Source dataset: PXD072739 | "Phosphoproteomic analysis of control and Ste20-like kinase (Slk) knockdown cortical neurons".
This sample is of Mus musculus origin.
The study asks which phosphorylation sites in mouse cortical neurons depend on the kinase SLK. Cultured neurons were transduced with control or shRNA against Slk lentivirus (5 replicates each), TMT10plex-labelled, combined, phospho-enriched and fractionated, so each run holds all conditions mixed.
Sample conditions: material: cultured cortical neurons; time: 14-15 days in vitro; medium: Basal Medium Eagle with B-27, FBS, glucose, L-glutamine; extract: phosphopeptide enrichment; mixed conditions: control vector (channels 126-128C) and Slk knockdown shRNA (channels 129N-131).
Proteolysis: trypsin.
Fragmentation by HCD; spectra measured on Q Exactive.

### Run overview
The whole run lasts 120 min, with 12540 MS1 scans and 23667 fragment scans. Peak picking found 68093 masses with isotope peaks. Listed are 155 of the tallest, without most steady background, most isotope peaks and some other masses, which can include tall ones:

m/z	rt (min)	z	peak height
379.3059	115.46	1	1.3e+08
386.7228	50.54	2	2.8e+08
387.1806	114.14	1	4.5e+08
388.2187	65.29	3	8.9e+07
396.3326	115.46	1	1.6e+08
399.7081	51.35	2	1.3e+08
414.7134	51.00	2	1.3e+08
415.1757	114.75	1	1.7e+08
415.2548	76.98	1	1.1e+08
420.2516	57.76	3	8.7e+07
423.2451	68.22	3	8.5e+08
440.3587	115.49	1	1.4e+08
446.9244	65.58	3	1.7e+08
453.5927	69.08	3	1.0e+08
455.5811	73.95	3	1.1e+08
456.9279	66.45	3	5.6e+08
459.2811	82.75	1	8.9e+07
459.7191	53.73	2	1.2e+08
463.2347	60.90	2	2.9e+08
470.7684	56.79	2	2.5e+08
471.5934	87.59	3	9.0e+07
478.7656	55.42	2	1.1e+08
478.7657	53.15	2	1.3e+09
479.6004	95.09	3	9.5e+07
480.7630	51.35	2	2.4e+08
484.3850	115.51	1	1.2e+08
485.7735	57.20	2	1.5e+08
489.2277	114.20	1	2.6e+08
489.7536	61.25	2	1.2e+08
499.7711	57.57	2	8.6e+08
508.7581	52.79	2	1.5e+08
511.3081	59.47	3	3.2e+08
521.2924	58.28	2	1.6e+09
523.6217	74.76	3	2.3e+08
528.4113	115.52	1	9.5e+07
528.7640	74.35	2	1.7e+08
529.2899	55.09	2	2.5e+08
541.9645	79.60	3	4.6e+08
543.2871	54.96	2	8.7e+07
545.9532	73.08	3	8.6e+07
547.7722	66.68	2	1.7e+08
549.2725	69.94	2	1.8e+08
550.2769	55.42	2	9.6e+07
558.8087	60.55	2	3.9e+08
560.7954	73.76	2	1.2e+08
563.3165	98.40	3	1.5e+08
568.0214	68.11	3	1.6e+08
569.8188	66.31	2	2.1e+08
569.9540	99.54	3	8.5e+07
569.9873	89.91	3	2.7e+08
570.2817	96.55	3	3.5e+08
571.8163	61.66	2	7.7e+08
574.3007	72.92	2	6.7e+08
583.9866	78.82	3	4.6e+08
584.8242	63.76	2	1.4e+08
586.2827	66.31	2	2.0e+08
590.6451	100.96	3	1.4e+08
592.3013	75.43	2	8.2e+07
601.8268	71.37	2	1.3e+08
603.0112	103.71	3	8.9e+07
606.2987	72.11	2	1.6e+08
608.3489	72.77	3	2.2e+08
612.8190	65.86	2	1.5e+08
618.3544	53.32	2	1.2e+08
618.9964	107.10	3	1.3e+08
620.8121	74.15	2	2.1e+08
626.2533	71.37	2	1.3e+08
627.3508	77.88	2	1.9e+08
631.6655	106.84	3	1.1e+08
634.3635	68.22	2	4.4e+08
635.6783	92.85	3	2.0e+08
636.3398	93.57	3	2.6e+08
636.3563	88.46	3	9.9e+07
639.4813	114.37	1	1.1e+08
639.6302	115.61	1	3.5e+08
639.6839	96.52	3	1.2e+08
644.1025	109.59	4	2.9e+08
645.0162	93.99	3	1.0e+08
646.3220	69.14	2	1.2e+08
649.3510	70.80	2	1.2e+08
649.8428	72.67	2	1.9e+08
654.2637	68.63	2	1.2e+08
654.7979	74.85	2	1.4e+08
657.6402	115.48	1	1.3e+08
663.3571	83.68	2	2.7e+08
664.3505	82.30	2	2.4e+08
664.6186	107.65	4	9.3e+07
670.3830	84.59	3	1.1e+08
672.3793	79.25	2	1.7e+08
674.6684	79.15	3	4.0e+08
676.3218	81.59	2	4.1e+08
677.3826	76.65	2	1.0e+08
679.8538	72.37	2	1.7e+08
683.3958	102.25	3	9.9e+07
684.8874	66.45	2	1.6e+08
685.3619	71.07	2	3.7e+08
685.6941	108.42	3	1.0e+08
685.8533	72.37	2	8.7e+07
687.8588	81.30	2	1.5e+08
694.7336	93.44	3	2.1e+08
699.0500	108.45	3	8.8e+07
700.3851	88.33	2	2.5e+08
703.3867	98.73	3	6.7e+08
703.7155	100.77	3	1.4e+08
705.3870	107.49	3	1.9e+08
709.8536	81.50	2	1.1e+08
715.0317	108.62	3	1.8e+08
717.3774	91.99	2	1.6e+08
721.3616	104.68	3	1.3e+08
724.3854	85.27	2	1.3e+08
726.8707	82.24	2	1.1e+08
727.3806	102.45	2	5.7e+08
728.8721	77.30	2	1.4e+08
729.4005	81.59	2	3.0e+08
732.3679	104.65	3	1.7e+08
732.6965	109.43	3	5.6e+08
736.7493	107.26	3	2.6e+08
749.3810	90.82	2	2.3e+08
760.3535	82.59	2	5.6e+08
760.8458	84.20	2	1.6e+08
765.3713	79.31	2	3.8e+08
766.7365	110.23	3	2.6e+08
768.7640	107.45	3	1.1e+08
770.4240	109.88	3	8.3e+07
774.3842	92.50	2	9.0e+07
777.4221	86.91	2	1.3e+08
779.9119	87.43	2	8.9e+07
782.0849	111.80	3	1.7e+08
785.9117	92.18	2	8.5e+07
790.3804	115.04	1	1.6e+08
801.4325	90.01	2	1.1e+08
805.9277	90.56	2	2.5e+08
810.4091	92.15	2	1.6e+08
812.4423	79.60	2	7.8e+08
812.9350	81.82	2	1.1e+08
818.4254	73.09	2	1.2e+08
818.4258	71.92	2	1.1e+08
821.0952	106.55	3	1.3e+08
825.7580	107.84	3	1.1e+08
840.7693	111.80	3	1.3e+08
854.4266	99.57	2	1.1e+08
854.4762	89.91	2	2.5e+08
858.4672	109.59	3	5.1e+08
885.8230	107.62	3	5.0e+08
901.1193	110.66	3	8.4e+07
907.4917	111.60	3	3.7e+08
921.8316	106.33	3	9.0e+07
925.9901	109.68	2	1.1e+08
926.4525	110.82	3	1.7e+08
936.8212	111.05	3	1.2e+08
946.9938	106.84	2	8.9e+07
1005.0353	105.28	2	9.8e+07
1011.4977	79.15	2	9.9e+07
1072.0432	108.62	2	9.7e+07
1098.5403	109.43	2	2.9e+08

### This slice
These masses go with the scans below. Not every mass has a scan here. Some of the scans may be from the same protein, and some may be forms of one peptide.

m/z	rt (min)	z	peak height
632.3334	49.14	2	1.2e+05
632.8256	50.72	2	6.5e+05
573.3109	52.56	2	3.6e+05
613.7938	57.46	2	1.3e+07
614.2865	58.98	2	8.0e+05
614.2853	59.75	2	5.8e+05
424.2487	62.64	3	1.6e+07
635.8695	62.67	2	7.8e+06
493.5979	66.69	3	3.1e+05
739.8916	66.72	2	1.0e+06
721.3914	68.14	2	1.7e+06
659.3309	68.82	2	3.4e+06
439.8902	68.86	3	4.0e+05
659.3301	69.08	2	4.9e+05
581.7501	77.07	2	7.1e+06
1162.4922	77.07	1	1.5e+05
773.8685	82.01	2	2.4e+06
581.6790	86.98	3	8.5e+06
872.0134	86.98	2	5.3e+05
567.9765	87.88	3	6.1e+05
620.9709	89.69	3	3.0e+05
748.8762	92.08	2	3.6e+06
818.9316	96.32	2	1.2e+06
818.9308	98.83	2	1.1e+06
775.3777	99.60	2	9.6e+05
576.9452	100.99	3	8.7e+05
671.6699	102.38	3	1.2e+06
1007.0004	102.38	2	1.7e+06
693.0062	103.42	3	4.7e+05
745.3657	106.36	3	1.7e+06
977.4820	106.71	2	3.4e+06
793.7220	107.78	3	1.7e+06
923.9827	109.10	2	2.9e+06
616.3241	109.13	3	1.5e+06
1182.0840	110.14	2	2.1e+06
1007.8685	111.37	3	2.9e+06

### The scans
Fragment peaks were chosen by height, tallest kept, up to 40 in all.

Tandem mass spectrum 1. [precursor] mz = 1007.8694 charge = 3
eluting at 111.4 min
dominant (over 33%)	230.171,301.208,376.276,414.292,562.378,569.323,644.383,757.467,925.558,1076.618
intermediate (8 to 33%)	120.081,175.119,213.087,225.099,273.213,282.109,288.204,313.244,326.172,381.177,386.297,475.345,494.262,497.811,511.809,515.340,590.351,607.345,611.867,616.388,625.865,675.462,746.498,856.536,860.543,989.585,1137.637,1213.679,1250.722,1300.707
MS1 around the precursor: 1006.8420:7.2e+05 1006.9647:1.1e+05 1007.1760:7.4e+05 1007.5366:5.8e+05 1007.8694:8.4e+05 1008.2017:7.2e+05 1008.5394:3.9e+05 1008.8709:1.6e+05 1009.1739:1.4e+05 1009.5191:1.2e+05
Suggested sequence: (+229.16)-AITELVS(+79.97)PDIIMQSHSENAISVK(+229.16) as its M+1 isotope 0.99
Labelled peaks: 376.276 -> y1 | 475.345 -> y2 | 562.378 -> y3 | 675.462 -> y4 | 746.498 -> y5 | 860.543 -> y6 | 989.585 -> y7 | 1076.618 -> y8 | 1213.679 -> y9 | 607.345 -> y9(2+) | 1300.707 -> y10 | 301.208 -> b1 | 414.292 -> b2 | 515.340 -> b3 | 644.383 -> b4 | 757.467 -> b5 | 856.536 -> b6 | 925.558 -> b7-H3PO4 | 1137.637 -> b9-H3PO4 | 1250.722 -> b10-H3PO4 | 273.213 -> a1 | 386.297 -> a2 | 616.388 -> a4 | 213.087 -> internal-PD | 225.099 -> internal-SH | 326.172 -> internal-PDI | 230.171 -> tag ion

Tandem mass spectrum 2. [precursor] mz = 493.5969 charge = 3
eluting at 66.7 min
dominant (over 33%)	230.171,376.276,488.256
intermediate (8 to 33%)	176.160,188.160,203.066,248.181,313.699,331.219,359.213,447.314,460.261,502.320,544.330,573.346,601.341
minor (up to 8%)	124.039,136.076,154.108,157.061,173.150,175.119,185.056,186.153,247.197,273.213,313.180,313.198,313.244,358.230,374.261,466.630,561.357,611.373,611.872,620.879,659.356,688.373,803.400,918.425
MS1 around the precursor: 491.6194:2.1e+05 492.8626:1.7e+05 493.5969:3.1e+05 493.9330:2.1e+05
Suggested sequence: (+229.16)-EEISDDNAK(+229.16) 0.99
Labelled peaks: 376.276 -> y1 | 447.314 -> y2 | 561.357 -> y3 | 359.213 -> b1 | 488.256 -> b2 | 601.341 -> b3 | 688.373 -> b4 | 803.400 -> b5 | 918.425 -> b6 | 544.330 -> y3-NH3 | 659.356 -> y4-NH3 | 331.219 -> a1 | 460.261 -> a2 | 573.346 -> a3 | 185.056 -> internal-SD-H2O | 203.066 -> internal-SD | 230.171 -> tag ion

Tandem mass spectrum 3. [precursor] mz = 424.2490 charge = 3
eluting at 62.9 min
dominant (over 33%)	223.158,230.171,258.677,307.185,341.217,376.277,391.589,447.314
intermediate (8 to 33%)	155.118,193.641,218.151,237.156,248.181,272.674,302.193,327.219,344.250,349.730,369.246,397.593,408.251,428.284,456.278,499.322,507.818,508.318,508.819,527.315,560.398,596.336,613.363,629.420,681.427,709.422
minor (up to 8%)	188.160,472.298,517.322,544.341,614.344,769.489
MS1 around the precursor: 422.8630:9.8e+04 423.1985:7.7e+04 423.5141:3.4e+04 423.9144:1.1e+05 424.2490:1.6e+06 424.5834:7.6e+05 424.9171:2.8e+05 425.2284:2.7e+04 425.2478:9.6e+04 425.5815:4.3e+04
Suggested sequence: (+229.16)-RSAS(+79.97)LAK(+229.16) 0.99
Labelled peaks: 376.277 -> y1 | 447.314 -> y2 | 560.398 -> y3 | 193.641 -> b1(2+) | 237.156 -> b2(2+) | 544.341 -> b3 | 272.674 -> b3(2+) | 629.420 -> y4-H3PO4 | 456.278 -> b2-NH3 | 527.315 -> b3-NH3 | 613.363 -> b4-H3PO4 | 307.185 -> b4-H3PO4(2+) | 391.589 -> precursor-H3PO4(3+) | 230.171 -> tag ion

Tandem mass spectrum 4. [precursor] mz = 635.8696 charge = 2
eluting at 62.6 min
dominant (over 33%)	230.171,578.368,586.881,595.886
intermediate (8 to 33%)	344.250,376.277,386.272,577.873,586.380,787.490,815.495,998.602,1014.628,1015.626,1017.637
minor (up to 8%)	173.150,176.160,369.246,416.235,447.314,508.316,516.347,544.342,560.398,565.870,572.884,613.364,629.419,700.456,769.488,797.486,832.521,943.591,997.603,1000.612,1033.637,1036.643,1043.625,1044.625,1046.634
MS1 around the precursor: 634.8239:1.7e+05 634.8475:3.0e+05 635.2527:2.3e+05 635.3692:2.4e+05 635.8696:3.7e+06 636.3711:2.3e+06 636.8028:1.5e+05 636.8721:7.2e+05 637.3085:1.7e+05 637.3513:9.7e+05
Same neutral mass as scan 3, in a different charge state and at about the same time. Recurring here: scan 3's b3, y1, y2 and y3.
Suggested sequence: (+229.16)-RSAS(+79.97)LAK(+229.16) 0.98
Labelled peaks: 376.277 -> y1 | 447.314 -> y2 | 560.398 -> y3 | 386.272 -> b1 | 544.342 -> b3 | 629.419 -> y4-H3PO4 | 700.456 -> y5-H3PO4 | 787.490 -> y6-H3PO4 | 613.364 -> b4-H3PO4 | 797.486 -> b6-H3PO4 | 516.347 -> a3 | 586.881 -> precursor-H3PO4(2+) | 230.171 -> tag ion

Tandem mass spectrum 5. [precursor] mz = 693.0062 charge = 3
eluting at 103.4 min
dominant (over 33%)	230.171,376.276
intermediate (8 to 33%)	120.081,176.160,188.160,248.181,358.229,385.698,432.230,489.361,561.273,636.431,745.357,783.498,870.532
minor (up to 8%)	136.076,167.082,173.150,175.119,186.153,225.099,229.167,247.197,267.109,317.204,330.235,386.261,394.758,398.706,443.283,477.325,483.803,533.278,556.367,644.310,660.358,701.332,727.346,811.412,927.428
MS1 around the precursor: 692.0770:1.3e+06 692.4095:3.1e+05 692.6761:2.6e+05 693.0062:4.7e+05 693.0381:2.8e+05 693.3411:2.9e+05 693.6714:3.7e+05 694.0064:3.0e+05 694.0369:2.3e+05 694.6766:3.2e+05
Suggested sequence: (+229.16)-SDETT(+79.97)PEHSFFLK(+229.16) as its M+1 isotope 0.55; (+229.16)-SDET(+79.97)TPEHSFFLK(+229.16) as its M+1 isotope 0.30; other 0.15
Labelled peaks (best match): 376.276 -> y1 | 489.361 -> y2 | 636.431 -> y3 | 783.498 -> y4 | 870.532 -> y5 | 317.204 -> b1 | 432.230 -> b2 | 561.273 -> b3 | 644.310 -> b4-H2O | 745.357 -> b5-H3PO4 | 533.278 -> a3 | 225.099 -> internal-HS | 267.109 -> internal-EH | 120.081 -> imm F | 230.171 -> tag ion

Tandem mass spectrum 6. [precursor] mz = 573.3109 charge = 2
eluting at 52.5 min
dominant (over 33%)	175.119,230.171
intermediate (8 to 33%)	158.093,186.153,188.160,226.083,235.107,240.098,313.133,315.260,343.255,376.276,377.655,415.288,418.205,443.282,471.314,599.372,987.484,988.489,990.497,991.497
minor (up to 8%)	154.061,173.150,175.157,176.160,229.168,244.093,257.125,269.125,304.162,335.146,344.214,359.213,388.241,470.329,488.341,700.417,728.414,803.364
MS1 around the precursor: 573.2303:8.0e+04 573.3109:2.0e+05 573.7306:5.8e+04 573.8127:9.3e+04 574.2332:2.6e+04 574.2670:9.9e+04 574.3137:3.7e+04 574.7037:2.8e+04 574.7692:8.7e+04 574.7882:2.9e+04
Suggested sequence: (+229.16)-LQQENER 0.99
Labelled peaks: 175.119 -> y1 | 304.162 -> y2 | 418.205 -> y3 | 803.364 -> y6 | 343.255 -> b1 | 471.314 -> b2 | 599.372 -> b3 | 728.414 -> b4 | 158.093 -> y1-NH3 | 315.260 -> a1 | 700.417 -> a4 | 230.171 -> tag ion

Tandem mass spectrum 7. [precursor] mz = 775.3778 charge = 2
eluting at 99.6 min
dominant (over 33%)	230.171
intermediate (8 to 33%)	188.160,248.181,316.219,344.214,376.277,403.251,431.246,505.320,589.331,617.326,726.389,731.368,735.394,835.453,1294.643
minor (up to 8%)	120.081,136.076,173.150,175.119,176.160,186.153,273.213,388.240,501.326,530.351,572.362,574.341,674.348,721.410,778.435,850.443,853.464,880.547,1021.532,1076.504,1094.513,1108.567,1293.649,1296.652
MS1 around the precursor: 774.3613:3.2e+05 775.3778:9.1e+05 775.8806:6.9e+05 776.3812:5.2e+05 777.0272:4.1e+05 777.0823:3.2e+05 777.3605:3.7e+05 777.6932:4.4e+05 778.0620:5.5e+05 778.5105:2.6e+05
Suggested sequence: (+229.16)-NSWGGFS(+79.97)EK(+229.16) 0.99
Labelled peaks: 376.277 -> y1 | 505.320 -> y2 | 344.214 -> b1 | 431.246 -> b2 | 617.326 -> b3 | 674.348 -> b4 | 731.368 -> b5 | 574.341 -> y3-H3PO4 | 721.410 -> y4-H3PO4 | 778.435 -> y5-H3PO4 | 835.453 -> y6-H3PO4 | 1021.532 -> y7-H3PO4 | 1108.567 -> y8-H3PO4 | 1076.504 -> b8-H3PO4 | 316.219 -> a1 | 403.251 -> a2 | 589.331 -> a3 | 726.389 -> precursor-H3PO4(2+) | 120.081 -> imm F | 230.171 -> tag ion

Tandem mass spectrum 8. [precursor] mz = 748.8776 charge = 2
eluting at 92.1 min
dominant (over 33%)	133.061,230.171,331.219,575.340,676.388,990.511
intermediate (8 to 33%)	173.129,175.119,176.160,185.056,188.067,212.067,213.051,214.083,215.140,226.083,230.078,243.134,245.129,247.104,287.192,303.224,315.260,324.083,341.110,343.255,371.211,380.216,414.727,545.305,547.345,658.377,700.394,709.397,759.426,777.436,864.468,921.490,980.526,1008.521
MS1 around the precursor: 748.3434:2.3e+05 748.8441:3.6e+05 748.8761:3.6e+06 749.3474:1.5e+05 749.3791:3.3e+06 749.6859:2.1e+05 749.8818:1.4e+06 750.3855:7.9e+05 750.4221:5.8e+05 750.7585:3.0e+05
Suggested sequence: (+229.16)-TPFTTSGSLENN 0.99
Labelled peaks: 133.061 -> y1 | 247.104 -> y2 | 331.219 -> b1 | 575.340 -> b3 | 676.388 -> b4 | 777.436 -> b5 | 864.468 -> b6 | 921.490 -> b7 | 1008.521 -> b8 | 230.078 -> y2-NH3 | 658.377 -> b4-H2O | 759.426 -> b5-H2O | 990.511 -> b8-H2O | 303.224 -> a1 | 547.345 -> a3 | 980.526 -> a8 | 215.140 -> internal-LE-CO | 243.134 -> internal-LE | 245.129 -> internal-PF | 230.171 -> tag ion

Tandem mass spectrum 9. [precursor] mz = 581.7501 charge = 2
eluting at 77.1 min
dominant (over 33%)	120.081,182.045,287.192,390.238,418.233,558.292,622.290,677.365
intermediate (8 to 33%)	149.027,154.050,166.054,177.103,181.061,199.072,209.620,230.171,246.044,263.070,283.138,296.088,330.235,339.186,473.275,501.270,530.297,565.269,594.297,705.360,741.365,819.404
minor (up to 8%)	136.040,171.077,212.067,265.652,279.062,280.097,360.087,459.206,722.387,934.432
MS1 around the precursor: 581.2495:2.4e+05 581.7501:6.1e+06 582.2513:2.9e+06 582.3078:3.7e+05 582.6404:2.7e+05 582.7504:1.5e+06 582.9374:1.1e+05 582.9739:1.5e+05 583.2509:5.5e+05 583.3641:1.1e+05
Suggested sequence: (+229.16)-GMM(+15.99)GFNNM(+15.99) 0.98
Labelled peaks: 166.054 -> y1 | 280.097 -> y2 | 287.192 -> b1 | 418.233 -> b2 | 565.269 -> b3 | 622.290 -> b4 | 263.070 -> y2-NH3 | 501.270 -> b3-CH4SO | 558.292 -> b4-CH4SO | 705.360 -> b5-CH4SO | 819.404 -> b6-CH4SO | 390.238 -> a2 | 594.297 -> a4 | 120.081 -> imm F | 230.171 -> tag ion

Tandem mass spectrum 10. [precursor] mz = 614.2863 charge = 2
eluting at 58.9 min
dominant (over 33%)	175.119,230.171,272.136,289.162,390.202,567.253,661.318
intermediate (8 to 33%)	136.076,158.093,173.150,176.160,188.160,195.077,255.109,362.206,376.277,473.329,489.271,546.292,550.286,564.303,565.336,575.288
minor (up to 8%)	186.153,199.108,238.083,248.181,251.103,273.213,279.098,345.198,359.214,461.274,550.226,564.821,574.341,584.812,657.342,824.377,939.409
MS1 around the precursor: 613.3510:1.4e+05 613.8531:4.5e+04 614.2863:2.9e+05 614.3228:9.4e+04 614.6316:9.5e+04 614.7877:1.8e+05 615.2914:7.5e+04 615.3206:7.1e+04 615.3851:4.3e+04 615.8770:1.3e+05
Suggested sequence: (+229.16)-C(+57.02)VGN(+0.98)YDNR 0.99
Labelled peaks: 175.119 -> y1 | 289.162 -> y2 | 567.253 -> y4 | 390.202 -> b1 | 489.271 -> b2 | 546.292 -> b3 | 661.318 -> b4 | 824.377 -> b5 | 939.409 -> b6 | 158.093 -> y1-NH3 | 272.136 -> y2-NH3 | 550.226 -> y4-NH3 | 362.206 -> a1 | 461.274 -> a2 | 251.103 -> internal-N(+0.98)Y-CO | 279.098 -> internal-N(+0.98)Y | 136.076 -> imm Y | 230.171 -> tag ion

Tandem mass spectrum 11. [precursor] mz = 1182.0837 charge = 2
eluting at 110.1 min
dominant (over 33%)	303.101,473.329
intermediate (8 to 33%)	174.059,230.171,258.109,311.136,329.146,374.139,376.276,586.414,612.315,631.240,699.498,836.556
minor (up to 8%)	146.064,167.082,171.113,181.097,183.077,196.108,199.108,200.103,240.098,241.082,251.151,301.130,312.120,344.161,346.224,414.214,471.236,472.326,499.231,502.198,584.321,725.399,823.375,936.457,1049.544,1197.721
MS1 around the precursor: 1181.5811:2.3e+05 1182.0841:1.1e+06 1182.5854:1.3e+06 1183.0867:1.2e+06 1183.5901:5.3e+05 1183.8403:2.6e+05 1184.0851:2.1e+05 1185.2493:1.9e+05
Suggested sequence: (+42.01)-MEAQELGS(+79.97)PTPTYHLLPK(+229.16) 0.50; (+42.01)-MEAQELGSPT(+79.97)PTYHLLPK(+229.16) 0.45
Labelled peaks (best match): 376.276 -> y1 | 473.329 -> y2 | 586.414 -> y3 | 699.498 -> y4 | 836.556 -> y5 | 1197.721 -> y8 | 174.059 -> b1 | 303.101 -> b2 | 374.139 -> b3 | 502.198 -> b4 | 631.240 -> b5 | 146.064 -> a1 | 171.113 -> internal-LG | 181.097 -> internal-PT-H2O | 199.108 -> internal-PT | 200.103 -> internal-AQ | 240.098 -> internal-QE-H2O | 251.151 -> internal-HL | 258.109 -> internal-QE | 301.130 -> internal-YH | 311.136 -> internal-EAQ-H2O | 329.146 -> internal-EAQ | 414.214 -> internal-YHL | 499.231 -> internal-PTYH | 612.315 -> internal-PTYHL | 725.399 -> internal-PTYHLL | 230.171 -> tag ion

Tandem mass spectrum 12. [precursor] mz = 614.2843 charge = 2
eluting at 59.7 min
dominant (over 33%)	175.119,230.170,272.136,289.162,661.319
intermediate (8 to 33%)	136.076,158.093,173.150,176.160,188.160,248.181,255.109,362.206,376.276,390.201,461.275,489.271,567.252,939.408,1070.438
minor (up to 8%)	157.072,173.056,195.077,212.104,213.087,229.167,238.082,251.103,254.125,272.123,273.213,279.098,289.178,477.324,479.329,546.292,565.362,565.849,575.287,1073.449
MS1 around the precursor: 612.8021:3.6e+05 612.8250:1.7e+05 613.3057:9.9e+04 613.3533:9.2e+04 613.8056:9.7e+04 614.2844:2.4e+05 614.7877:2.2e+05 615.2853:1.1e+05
Same precursor as scan 10. Recurring here: that scan's b1, b2, b3, b4, b6, y1, y2 and y4.
Suggested sequence: (+229.16)-C(+57.02)VGN(+0.98)YDNR 0.99
Labelled peaks: 175.119 -> y1 | 289.162 -> y2 | 567.252 -> y4 | 390.201 -> b1 | 489.271 -> b2 | 546.292 -> b3 | 661.319 -> b4 | 939.408 -> b6 | 158.093 -> y1-NH3 | 272.136 -> y2-NH3 | 362.206 -> a1 | 461.275 -> a2 | 173.056 -> internal-GN(+0.98) | 251.103 -> internal-N(+0.98)Y-CO | 272.123 -> internal-VGN(+0.98) | 279.098 -> internal-N(+0.98)Y | 136.076 -> imm Y | 230.170 -> tag ion

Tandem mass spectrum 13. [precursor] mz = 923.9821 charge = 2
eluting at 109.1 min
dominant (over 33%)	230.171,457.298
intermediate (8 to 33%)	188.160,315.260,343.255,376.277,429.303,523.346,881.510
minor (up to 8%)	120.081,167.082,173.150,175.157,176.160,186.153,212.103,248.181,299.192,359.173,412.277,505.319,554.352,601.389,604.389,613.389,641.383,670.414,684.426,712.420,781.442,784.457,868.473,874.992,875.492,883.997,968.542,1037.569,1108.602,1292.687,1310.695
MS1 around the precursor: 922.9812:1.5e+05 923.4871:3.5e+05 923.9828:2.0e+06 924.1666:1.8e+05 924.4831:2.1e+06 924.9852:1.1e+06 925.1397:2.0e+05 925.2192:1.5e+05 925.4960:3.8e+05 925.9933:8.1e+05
Suggested sequence: (+229.16)-LNPSAS(+79.97)SPNFFK(+229.16) 0.90; (+229.16)-LNPSASS(+79.97)PNFFK(+229.16) 0.05
Labelled peaks (best match): 376.277 -> y1 | 523.346 -> y2 | 670.414 -> y3 | 784.457 -> y4 | 881.510 -> y5 | 968.542 -> y6 | 343.255 -> b1 | 457.298 -> b2 | 554.352 -> b3 | 641.383 -> b4 | 712.420 -> b5 | 1037.569 -> y7-H3PO4 | 1108.602 -> y8-H3PO4 | 1292.687 -> y10-H3PO4 | 781.442 -> b6-H3PO4 | 868.473 -> b7-H3PO4 | 315.260 -> a1 | 429.303 -> a2 | 613.389 -> a4 | 684.426 -> a5 | 874.992 -> precursor-H3PO4(2+) | 212.103 -> internal-NP | 359.173 -> internal-PNF | 120.081 -> imm F | 230.171 -> tag ion | 875.492 -> precursor-H3PO4(2+) iso1

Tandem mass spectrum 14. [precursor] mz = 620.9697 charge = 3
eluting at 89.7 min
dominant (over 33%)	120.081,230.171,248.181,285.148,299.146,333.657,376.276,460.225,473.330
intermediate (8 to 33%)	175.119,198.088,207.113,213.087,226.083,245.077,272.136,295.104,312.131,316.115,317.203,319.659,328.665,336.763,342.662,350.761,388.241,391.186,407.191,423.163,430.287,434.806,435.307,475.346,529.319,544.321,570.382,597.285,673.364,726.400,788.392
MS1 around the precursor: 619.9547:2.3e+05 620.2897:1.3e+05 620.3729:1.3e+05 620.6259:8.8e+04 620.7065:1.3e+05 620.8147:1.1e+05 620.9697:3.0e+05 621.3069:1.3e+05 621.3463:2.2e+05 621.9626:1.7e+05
Suggested sequence: (+229.16)-DDHSFELDEAALNR 0.99
Labelled peaks: 175.119 -> y1 | 544.321 -> y5 | 673.364 -> y6 | 788.392 -> y7 | 460.225 -> b2 | 597.285 -> b3 | 299.146 -> b3(2+) | 342.662 -> b4(2+) | 272.136 -> y2-NH3 | 333.657 -> b4-H2O(2+) | 407.191 -> b5-H2O(2+) | 317.203 -> a1 | 316.115 -> internal-DEA | 120.081 -> imm F | 230.171 -> tag ion

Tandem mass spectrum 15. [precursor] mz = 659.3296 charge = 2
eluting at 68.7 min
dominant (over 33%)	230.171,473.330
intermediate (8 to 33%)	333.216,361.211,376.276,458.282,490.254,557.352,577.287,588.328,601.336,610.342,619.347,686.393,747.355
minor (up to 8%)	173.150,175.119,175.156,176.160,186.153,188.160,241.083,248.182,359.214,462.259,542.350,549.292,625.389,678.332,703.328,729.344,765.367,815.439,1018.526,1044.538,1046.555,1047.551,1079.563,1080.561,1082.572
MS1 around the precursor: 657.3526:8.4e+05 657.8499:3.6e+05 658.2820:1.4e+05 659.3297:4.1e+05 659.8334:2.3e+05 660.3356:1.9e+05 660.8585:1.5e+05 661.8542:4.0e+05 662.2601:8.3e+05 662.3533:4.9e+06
Suggested sequence: (+229.16)-MESTS(+79.97)PK(+229.16) 0.99
Labelled peaks: 376.276 -> y1 | 473.330 -> y2 | 361.211 -> b1 | 490.254 -> b2 | 577.287 -> b3 | 678.332 -> b4 | 542.350 -> y3-H3PO4 | 747.355 -> b5-H3PO4 | 333.216 -> a1 | 462.259 -> a2 | 549.292 -> a3 | 610.342 -> precursor-H3PO4(2+) | 230.171 -> tag ion

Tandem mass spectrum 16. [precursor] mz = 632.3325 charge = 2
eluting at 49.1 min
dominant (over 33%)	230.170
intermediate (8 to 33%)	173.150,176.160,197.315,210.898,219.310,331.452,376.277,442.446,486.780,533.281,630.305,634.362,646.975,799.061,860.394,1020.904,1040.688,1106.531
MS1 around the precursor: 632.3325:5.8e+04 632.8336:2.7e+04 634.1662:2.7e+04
Suggested sequence: (+229.16)-GNNDEEK(+229.16) 0.35; other 0.65
Labelled peaks: 376.277 -> y1 | 634.362 -> y3 | 630.305 -> b4 | 230.170 -> tag ion

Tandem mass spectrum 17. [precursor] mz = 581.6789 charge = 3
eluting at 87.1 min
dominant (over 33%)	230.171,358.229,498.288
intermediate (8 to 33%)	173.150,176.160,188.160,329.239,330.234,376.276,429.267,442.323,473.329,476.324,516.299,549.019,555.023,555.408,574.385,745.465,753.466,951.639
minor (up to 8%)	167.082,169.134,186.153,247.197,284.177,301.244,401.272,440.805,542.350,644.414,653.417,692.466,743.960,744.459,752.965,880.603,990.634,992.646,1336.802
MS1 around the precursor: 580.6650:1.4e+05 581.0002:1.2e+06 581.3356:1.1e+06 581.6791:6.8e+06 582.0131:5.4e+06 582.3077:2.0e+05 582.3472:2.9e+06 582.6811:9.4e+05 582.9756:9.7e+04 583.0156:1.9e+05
Suggested sequence: (+229.16)-QAS(+79.97)PVAFK(+229.16)K(+229.16) 0.99
Labelled peaks: 376.276 -> y1 | 880.603 -> y3 | 440.805 -> y3(2+) | 951.639 -> y4 | 476.324 -> y4(2+) | 574.385 -> y6(2+) | 358.229 -> b1 | 429.267 -> b2 | 644.414 -> y8-H3PO4(2+) | 498.288 -> b3-H3PO4 | 330.234 -> a1 | 401.272 -> a2 | 549.019 -> precursor-H3PO4(3+) | 230.171 -> tag ion

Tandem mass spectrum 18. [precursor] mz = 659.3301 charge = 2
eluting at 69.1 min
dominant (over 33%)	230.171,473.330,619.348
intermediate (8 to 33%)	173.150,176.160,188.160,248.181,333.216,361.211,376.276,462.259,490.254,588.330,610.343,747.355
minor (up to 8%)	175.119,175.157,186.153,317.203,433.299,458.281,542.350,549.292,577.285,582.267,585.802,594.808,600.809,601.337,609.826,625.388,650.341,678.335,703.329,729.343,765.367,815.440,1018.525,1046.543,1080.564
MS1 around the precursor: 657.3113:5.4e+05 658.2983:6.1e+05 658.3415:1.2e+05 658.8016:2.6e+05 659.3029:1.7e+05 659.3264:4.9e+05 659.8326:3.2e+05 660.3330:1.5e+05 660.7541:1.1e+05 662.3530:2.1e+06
Same precursor as scan 15 and at about the same time. Shared peaks include that scan's b1, b2, b3, b4, y1 and y2.
Suggested sequence: (+229.16)-MESTS(+79.97)PK(+229.16) 0.99
Labelled peaks: 376.276 -> y1 | 473.330 -> y2 | 361.211 -> b1 | 490.254 -> b2 | 577.285 -> b3 | 678.335 -> b4 | 542.350 -> y3-H3PO4 | 747.355 -> b5-H3PO4 | 333.216 -> a1 | 462.259 -> a2 | 549.292 -> a3 | 650.341 -> a4 | 610.343 -> precursor-H3PO4(2+) | 230.171 -> tag ion

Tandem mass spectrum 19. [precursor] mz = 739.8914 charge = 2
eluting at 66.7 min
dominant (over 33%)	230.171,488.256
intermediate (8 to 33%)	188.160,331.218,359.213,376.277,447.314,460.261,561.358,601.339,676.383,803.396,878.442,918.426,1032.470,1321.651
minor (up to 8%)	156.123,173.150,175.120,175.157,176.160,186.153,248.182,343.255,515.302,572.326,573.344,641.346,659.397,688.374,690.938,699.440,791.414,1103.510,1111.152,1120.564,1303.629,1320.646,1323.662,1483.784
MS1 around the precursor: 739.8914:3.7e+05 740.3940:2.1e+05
Same neutral mass as scan 2, at another charge and at about the same time. Shared peaks include scan 2's b2, b3, b4, b5, b6, y1, y2 and y3.
Suggested sequence: (+229.16)-EEISDDNAK(+229.16) 0.99
Labelled peaks: 376.277 -> y1 | 447.314 -> y2 | 561.358 -> y3 | 676.383 -> y4 | 791.414 -> y5 | 878.442 -> y6 | 1120.564 -> y8 | 359.213 -> b1 | 488.256 -> b2 | 601.339 -> b3 | 688.374 -> b4 | 803.396 -> b5 | 918.426 -> b6 | 1032.470 -> b7 | 1103.510 -> b8 | 331.218 -> a1 | 460.261 -> a2 | 573.344 -> a3 | 230.171 -> tag ion

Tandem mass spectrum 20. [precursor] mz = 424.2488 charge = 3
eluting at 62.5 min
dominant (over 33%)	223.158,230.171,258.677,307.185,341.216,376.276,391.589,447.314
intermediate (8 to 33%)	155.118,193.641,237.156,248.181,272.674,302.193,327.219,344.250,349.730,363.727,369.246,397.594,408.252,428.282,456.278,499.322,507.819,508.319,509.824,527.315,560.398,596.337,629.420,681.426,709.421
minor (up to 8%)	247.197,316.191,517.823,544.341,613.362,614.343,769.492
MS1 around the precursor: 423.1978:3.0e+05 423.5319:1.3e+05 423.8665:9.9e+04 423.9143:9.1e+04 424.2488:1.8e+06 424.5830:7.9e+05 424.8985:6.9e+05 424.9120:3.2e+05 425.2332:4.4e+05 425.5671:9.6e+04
Same neutral mass as scan 4, at another charge and at about the same time. Shared peaks include scan 4's b3, y1, y2 and y3.
Suggested sequence: (+229.16)-RSAS(+79.97)LAK(+229.16) 0.99
Labelled peaks: 376.276 -> y1 | 447.314 -> y2 | 560.398 -> y3 | 193.641 -> b1(2+) | 237.156 -> b2(2+) | 544.341 -> b3 | 272.674 -> b3(2+) | 629.420 -> y4-H3PO4 | 456.278 -> b2-NH3 | 527.315 -> b3-NH3 | 613.362 -> b4-H3PO4 | 307.185 -> b4-H3PO4(2+) | 363.727 -> b5-H3PO4(2+) | 391.589 -> precursor-H3PO4(3+) | 230.171 -> tag ion

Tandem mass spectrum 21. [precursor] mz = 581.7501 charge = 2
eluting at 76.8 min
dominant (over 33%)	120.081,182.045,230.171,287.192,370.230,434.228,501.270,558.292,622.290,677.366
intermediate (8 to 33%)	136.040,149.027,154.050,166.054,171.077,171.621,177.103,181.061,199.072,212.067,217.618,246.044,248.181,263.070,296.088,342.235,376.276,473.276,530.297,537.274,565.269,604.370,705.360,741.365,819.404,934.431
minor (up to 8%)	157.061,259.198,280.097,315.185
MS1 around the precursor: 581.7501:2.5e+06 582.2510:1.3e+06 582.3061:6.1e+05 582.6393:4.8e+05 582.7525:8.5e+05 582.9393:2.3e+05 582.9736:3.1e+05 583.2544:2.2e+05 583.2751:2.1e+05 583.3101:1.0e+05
The same precursor as scan 9 and at about the same time. A modification may sit on another residue here, which would move the fragments between the two sites. The peaks in common include scan 9's b1, b3, b4, y1 and y2.
Suggested sequence: (+229.16)-GM(+15.99)MGFNNM(+15.99) 0.98
Labelled peaks: 166.054 -> y1 | 280.097 -> y2 | 287.192 -> b1 | 434.228 -> b2 | 565.269 -> b3 | 622.290 -> b4 | 263.070 -> y2-NH3 | 370.230 -> b2-CH4SO | 501.270 -> b3-CH4SO | 558.292 -> b4-CH4SO | 705.360 -> b5-CH4SO | 819.404 -> b6-CH4SO | 259.198 -> a1 | 537.274 -> a3 | 120.081 -> imm F | 230.171 -> tag ion

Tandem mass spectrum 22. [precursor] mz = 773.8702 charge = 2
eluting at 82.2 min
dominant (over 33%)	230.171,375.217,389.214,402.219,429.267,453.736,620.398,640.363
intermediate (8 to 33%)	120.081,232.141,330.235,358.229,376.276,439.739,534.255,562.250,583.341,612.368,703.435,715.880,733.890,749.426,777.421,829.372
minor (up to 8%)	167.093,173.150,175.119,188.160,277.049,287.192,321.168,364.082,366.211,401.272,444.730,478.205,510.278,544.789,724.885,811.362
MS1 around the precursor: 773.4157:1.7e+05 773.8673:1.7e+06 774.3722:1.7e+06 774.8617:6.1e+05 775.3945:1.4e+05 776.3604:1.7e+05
Suggested sequence: (+229.16)-GDC(+57.02)PST(+79.97)PFK(+229.16) 0.75; (+229.16)-GDC(+57.02)PS(+79.97)TPFK(+229.16) 0.05; other 0.20
Labelled peaks (best match): 376.276 -> y1 | 620.398 -> y3 | 444.730 -> y5(2+) | 287.192 -> b1 | 402.219 -> b2 | 562.250 -> b3 | 703.435 -> y4-H3PO4 | 829.372 -> b6-H3PO4 | 534.255 -> a3 | 724.885 -> precursor-H3PO4(2+) | 120.081 -> imm F | 230.171 -> tag ion

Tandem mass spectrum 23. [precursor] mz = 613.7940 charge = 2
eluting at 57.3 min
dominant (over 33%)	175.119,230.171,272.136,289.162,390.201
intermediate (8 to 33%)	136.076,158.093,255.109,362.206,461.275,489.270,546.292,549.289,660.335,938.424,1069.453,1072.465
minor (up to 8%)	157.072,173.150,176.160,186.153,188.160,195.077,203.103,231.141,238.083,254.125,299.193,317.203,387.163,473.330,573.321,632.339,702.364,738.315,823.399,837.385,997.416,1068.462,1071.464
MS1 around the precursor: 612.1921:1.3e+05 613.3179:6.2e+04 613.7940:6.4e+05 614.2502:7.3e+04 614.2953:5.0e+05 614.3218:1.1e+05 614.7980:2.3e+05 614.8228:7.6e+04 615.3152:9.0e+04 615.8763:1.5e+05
Against scan 12, the neutral mass is about 0.98 Da lighter. Shared peaks include that scan's b1, b2, b3, y1 and y2. Moved by the same mass: that scan's b4 to 660.335, b6 to 938.424.
Suggested sequence: (+229.16)-C(+57.02)VGNYDNR 0.99
Labelled peaks: 175.119 -> y1 | 289.162 -> y2 | 738.315 -> y6 | 837.385 -> y7 | 390.201 -> b1 | 489.270 -> b2 | 546.292 -> b3 | 660.335 -> b4 | 823.399 -> b5 | 938.424 -> b6 | 158.093 -> y1-NH3 | 272.136 -> y2-NH3 | 387.163 -> y3-NH3 | 362.206 -> a1 | 461.275 -> a2 | 632.339 -> a4 | 136.076 -> imm Y | 230.171 -> tag ion

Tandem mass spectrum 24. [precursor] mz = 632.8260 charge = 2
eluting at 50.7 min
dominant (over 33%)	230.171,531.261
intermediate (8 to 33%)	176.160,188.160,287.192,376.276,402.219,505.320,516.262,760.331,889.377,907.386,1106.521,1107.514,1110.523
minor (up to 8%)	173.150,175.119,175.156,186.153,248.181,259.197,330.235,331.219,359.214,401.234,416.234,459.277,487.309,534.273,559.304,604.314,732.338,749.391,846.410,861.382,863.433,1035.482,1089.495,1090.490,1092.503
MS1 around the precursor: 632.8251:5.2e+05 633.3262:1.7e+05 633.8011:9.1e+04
Suggested sequence: (+229.16)-GN(+0.98)NDEEK(+229.16) 0.95
Labelled peaks: 376.276 -> y1 | 505.320 -> y2 | 749.391 -> y4 | 863.433 -> y5 | 287.192 -> b1 | 402.219 -> b2 | 516.262 -> b3 | 760.331 -> b5 | 889.377 -> b6 | 487.309 -> y2-H2O | 846.410 -> y5-NH3 | 259.197 -> a1 | 732.338 -> a5 | 861.382 -> a6 | 230.171 -> tag ion

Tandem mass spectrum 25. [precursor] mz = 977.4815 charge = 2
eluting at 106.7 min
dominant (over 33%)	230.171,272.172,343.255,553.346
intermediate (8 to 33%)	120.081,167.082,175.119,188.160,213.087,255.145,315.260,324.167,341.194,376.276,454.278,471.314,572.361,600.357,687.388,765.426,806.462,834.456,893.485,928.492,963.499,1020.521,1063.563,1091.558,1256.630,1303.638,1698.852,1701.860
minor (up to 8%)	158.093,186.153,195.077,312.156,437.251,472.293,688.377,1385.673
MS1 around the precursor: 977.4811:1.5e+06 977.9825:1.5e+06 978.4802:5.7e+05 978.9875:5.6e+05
Suggested sequence: (+229.16)-LQESFQGAPDVIS(+79.97)PR as its M+1 isotope 0.60; other 0.40
Labelled peaks: 175.119 -> y1 | 272.172 -> y2 | 343.255 -> b1 | 471.314 -> b2 | 600.357 -> b3 | 687.388 -> b4 | 834.456 -> b5 | 158.093 -> y1-NH3 | 255.145 -> y2-NH3 | 341.194 -> y3-H3PO4 | 553.346 -> y5-H3PO4 | 765.426 -> y7-H3PO4 | 893.485 -> y9-H3PO4 | 315.260 -> a1 | 572.361 -> a3 | 806.462 -> a5 | 213.087 -> internal-PD | 312.156 -> internal-PDV | 120.081 -> imm F | 230.171 -> tag ion

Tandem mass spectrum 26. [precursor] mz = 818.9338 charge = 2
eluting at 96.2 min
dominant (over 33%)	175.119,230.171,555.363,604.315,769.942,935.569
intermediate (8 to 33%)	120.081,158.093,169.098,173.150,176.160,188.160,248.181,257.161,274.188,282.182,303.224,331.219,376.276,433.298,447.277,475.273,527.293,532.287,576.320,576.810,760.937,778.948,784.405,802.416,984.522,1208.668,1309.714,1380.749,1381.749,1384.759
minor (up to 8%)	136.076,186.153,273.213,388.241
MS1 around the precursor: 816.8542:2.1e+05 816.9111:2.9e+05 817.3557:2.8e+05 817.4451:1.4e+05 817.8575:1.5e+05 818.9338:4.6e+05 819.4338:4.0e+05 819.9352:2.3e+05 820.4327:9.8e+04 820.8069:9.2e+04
Suggested sequence: (+229.16)-TGSEPTLS(+79.97)PALVR 0.99
Labelled peaks: 175.119 -> y1 | 274.188 -> y2 | 555.363 -> y5 | 331.219 -> b1 | 388.241 -> b2 | 475.273 -> b3 | 604.315 -> b4 | 802.416 -> b6 | 158.093 -> y1-NH3 | 257.161 -> y2-NH3 | 935.569 -> y9-H3PO4 | 576.320 -> y11-H3PO4(2+) | 1208.668 -> y12-H3PO4 | 784.405 -> b6-H2O | 984.522 -> b8-H3PO4 | 303.224 -> a1 | 447.277 -> a3 | 769.942 -> precursor-H3PO4(2+) | 169.098 -> internal-PA | 282.182 -> internal-PAL | 230.171 -> tag ion

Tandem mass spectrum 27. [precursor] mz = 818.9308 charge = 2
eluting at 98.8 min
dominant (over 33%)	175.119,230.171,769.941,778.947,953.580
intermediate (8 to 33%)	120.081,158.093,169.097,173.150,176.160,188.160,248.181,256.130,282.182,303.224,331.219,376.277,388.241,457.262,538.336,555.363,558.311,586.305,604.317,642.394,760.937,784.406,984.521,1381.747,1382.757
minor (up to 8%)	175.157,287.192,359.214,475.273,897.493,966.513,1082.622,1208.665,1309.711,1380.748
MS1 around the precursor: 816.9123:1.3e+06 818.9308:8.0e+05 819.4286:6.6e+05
Same precursor as scan 26, but 3 min later. A modification may sit on another residue here, which would move the fragments between the two sites. Shared peaks include scan 26's b1, b2, y1 and y5.
Suggested sequence: (+229.16)-TGS(+79.97)EPTLSPALVR 0.98
Labelled peaks: 175.119 -> y1 | 555.363 -> y5 | 642.394 -> y6 | 953.580 -> y9 | 1082.622 -> y10 | 331.219 -> b1 | 388.241 -> b2 | 158.093 -> y1-NH3 | 538.336 -> y5-NH3 | 1208.665 -> y12-H3PO4 | 457.262 -> b3-H3PO4 | 586.305 -> b4-H3PO4 | 784.406 -> b6-H3PO4 | 897.493 -> b7-H3PO4 | 984.521 -> b8-H3PO4 | 303.224 -> a1 | 769.941 -> precursor-H3PO4(2+) | 169.097 -> internal-PA | 256.130 -> internal-SPA | 282.182 -> internal-PAL | 230.171 -> tag ion

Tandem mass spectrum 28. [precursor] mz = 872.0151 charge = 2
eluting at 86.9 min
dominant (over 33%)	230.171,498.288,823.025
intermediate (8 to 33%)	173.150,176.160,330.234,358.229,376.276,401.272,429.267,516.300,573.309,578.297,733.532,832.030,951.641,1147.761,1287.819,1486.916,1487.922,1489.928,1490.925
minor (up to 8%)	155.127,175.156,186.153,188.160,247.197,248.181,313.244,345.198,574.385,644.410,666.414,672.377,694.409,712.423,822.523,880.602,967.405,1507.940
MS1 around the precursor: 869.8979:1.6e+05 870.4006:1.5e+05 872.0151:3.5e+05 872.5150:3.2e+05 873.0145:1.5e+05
The same neutral mass as scan 17, at another charge and at about the same time. The peaks in common include that scan's b1, b2, y1, y3, y4 and y6(2+).
Suggested sequence: (+229.16)-QAS(+79.97)PVAFK(+229.16)K(+229.16) 0.99
Labelled peaks: 376.276 -> y1 | 733.532 -> y2 | 880.602 -> y3 | 951.641 -> y4 | 1147.761 -> y6 | 574.385 -> y6(2+) | 358.229 -> b1 | 429.267 -> b2 | 1287.819 -> y8-H3PO4 | 644.410 -> y8-H3PO4(2+) | 498.288 -> b3-H3PO4 | 694.409 -> b5-H3PO4 | 330.234 -> a1 | 401.272 -> a2 | 823.025 -> precursor-H3PO4(2+) | 230.171 -> tag ion

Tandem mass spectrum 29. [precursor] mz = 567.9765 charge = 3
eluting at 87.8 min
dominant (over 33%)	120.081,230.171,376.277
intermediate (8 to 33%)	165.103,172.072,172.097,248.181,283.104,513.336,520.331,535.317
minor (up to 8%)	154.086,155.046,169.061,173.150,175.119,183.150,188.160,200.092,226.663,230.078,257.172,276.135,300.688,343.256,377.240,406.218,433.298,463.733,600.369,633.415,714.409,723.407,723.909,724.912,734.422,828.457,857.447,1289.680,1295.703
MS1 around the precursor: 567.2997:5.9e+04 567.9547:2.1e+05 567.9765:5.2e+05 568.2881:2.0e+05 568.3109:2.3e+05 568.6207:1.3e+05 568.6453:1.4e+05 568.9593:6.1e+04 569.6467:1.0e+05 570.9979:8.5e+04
Suggested sequence: (+229.16)-FGGSRT(+79.97)GPLSGK(+229.16) 0.90; (+229.16)-FGGS(+79.97)RTGPLSGK(+229.16) 0.10
Labelled peaks (best match): 376.277 -> y1 | 433.298 -> y2 | 520.331 -> y3 | 633.415 -> y4 | 377.240 -> b1 | 734.422 -> b5 | 535.317 -> precursor-H3PO4(3+) | 120.081 -> imm F | 230.171 -> tag ion

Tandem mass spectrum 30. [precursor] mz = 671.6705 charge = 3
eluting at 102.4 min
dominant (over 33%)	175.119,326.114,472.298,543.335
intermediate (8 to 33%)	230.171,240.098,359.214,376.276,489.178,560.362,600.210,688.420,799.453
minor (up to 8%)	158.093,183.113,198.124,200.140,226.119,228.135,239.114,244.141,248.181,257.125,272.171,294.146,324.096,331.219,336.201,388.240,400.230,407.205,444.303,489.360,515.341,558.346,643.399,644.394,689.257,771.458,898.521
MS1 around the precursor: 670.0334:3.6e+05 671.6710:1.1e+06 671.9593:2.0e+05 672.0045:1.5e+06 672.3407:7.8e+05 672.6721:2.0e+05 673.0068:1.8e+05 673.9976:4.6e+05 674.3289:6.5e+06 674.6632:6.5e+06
Suggested sequence: (+229.16)-ELAQQVQQVAAEYC(+47.98)R 0.90
Labelled peaks: 175.119 -> y1 | 326.114 -> y2 | 489.178 -> y3 | 689.257 -> y5 | 359.214 -> b1 | 472.298 -> b2 | 543.335 -> b3 | 799.453 -> b5 | 898.521 -> b6 | 158.093 -> y1-NH3 | 600.210 -> y4-H2O | 331.219 -> a1 | 444.303 -> a2 | 515.341 -> a3 | 771.458 -> a5 | 200.140 -> internal-QV-CO | 228.135 -> internal-QV | 257.125 -> internal-QQ | 230.171 -> tag ion

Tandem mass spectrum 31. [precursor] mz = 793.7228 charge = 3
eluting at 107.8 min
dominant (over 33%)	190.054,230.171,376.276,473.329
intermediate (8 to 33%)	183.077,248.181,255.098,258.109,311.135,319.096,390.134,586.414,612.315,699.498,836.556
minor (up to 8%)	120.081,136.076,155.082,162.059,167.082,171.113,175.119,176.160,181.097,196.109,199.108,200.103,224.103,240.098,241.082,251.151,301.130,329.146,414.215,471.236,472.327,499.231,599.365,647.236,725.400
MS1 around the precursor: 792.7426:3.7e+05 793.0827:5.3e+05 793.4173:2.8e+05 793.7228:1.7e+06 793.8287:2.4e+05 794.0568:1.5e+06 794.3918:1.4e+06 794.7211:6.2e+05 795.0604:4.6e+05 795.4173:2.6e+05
Suggested sequence: (+42.01)-M(+15.99)EAQELGSPT(+79.97)PTYHLLPK(+229.16) 0.60; (+42.01)-M(+15.99)EAQELGS(+79.97)PTPTYHLLPK(+229.16) 0.35
Labelled peaks (best match): 376.276 -> y1 | 473.329 -> y2 | 586.414 -> y3 | 699.498 -> y4 | 836.556 -> y5 | 599.365 -> y8(2+) | 190.054 -> b1 | 319.096 -> b2 | 390.134 -> b3 | 647.236 -> b5 | 255.098 -> b2-CH4SO | 162.059 -> a1 | 171.113 -> internal-LG | 181.097 -> internal-PT-H2O | 199.108 -> internal-PT | 200.103 -> internal-AQ | 240.098 -> internal-QE-H2O | 251.151 -> internal-HL | 258.109 -> internal-QE | 301.130 -> internal-YH | 311.135 -> internal-EAQ-H2O | 329.146 -> internal-EAQ | 414.215 -> internal-YHL | 499.231 -> internal-PTYH | 612.315 -> internal-PTYHL | 725.400 -> internal-PTYHLL | 136.076 -> imm Y | 230.171 -> tag ion

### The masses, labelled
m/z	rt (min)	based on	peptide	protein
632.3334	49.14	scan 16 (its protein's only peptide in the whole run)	(+229.16)-GNNDEEK(+229.16) (only a guess)	Itpr1, if the peptide is right (rests on one peptide)
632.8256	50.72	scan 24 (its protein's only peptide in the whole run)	(+229.16)-GN(+0.98)NDEEK(+229.16)	Itpr1 (rests on one peptide)
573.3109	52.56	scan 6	(+229.16)-LQQENER	Prkar2b
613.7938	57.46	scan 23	(+229.16)-C(+57.02)VGNYDNR	Prkar2b
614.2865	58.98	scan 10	(+229.16)-C(+57.02)VGN(+0.98)YDNR	Prkar2b
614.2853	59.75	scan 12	(+229.16)-C(+57.02)VGN(+0.98)YDNR	Prkar2b
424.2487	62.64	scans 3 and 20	(+229.16)-RSAS(+79.97)LAK(+229.16)	Ssh2
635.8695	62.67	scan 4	(+229.16)-RSAS(+79.97)LAK(+229.16)	Ssh2
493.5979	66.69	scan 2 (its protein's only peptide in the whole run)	(+229.16)-EEISDDNAK(+229.16)	Dvl3 (rests on one peptide)
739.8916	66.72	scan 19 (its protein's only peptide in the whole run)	(+229.16)-EEISDDNAK(+229.16)	Dvl3 (rests on one peptide)
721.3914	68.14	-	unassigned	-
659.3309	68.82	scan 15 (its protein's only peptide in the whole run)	(+229.16)-MESTS(+79.97)PK(+229.16)	Kdm5c (rests on one peptide)
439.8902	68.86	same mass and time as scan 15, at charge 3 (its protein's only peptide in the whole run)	(+229.16)-MESTS(+79.97)PK(+229.16)	Kdm5c (rests on one peptide)
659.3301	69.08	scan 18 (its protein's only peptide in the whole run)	(+229.16)-MESTS(+79.97)PK(+229.16)	Kdm5c (rests on one peptide)
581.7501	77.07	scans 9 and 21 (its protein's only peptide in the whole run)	(+229.16)-GM(+15.99)MGFNNM(+15.99)	Srp54 (rests on one peptide)
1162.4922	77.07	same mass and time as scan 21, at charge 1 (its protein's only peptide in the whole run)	(+229.16)-GM(+15.99)MGFNNM(+15.99)	Srp54 (rests on one peptide)
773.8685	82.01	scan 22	(+229.16)-GDC(+57.02)PST(+79.97)PFK(+229.16) (site uncertain)	Ssh2
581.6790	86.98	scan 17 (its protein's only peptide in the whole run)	(+229.16)-QAS(+79.97)PVAFK(+229.16)K(+229.16)	Npy1r (rests on one peptide)
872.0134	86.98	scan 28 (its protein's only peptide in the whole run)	(+229.16)-QAS(+79.97)PVAFK(+229.16)K(+229.16)	Npy1r (rests on one peptide)
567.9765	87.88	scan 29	(+229.16)-FGGSRT(+79.97)GPLSGK(+229.16) (site uncertain)	Ddx5
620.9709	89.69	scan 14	(+229.16)-DDHSFELDEAALNR	Atl1
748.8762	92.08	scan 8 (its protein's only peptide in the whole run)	(+229.16)-TPFTTSGSLENN	Cdo1 (rests on one peptide)
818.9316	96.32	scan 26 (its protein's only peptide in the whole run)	(+229.16)-TGSEPTLS(+79.97)PALVR	Bcar3 (rests on one peptide)
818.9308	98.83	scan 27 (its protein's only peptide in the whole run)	(+229.16)-TGS(+79.97)EPTLSPALVR	Bcar3 (rests on one peptide)
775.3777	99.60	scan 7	(+229.16)-NSWGGFS(+79.97)EK(+229.16)	Atl1
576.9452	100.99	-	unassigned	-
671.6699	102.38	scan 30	(+229.16)-ELAQQVQQVAAEYC(+47.98)R	Ddx5
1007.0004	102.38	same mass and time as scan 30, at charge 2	(+229.16)-ELAQQVQQVAAEYC(+47.98)R	Ddx5
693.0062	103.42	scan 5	(+229.16)-SDETT(+79.97)PEHSFFLK(+229.16) as its M+1 isotope (site uncertain)	Ssh2
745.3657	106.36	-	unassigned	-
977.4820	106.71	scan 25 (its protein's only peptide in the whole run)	(+229.16)-LQESFQGAPDVIS(+79.97)PR as its M+1 isotope (uncertain)	Trim46, if the peptide is right (rests on one peptide)
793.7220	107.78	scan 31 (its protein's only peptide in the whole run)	(+42.01)-M(+15.99)EAQELGSPT(+79.97)PTYHLLPK(+229.16) (site uncertain)	Slc7a6 (rests on one peptide)
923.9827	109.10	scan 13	(+229.16)-LNPSAS(+79.97)SPNFFK(+229.16) (site uncertain)	Tbc1d1
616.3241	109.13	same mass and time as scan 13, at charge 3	(+229.16)-LNPSAS(+79.97)SPNFFK(+229.16) (site uncertain)	Tbc1d1
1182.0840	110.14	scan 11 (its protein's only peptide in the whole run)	(+42.01)-MEAQELGS(+79.97)PTPTYHLLPK(+229.16) (site uncertain)	Slc7a6 (rests on one peptide)
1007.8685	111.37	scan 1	(+229.16)-AITELVS(+79.97)PDIIMQSHSENAISVK(+229.16) as its M+1 isotope	Ssh2

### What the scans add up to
- Scans 1, 3, 4, 5, 20 and 22: 4 peptides of Protein phosphatase Slingshot homolog 2 (Ssh2, Q5SW75). These scans cover residues 728-750, 914-926, 1103-1111 and 1256-1262 of its 1423 residues.
- Scans 6, 10, 12 and 23: 2 peptides of cAMP-dependent protein kinase type II-beta regulatory subunit (Prkar2b, P31324). These scans cover residues 39-45 and 209-216 of its 416 residues.
- Scans 7 and 14: 2 peptides of Atlastin-1 (Atl1, Q8BH66). These scans cover residues 9-17 and 42-55 of its 558 residues.
- Scans 29 and 30: 2 peptides of Probable ATP-dependent RNA helicase DDX5 (Ddx5, Q61656). These scans cover residues 21-32 and 178-192 of its 614 residues.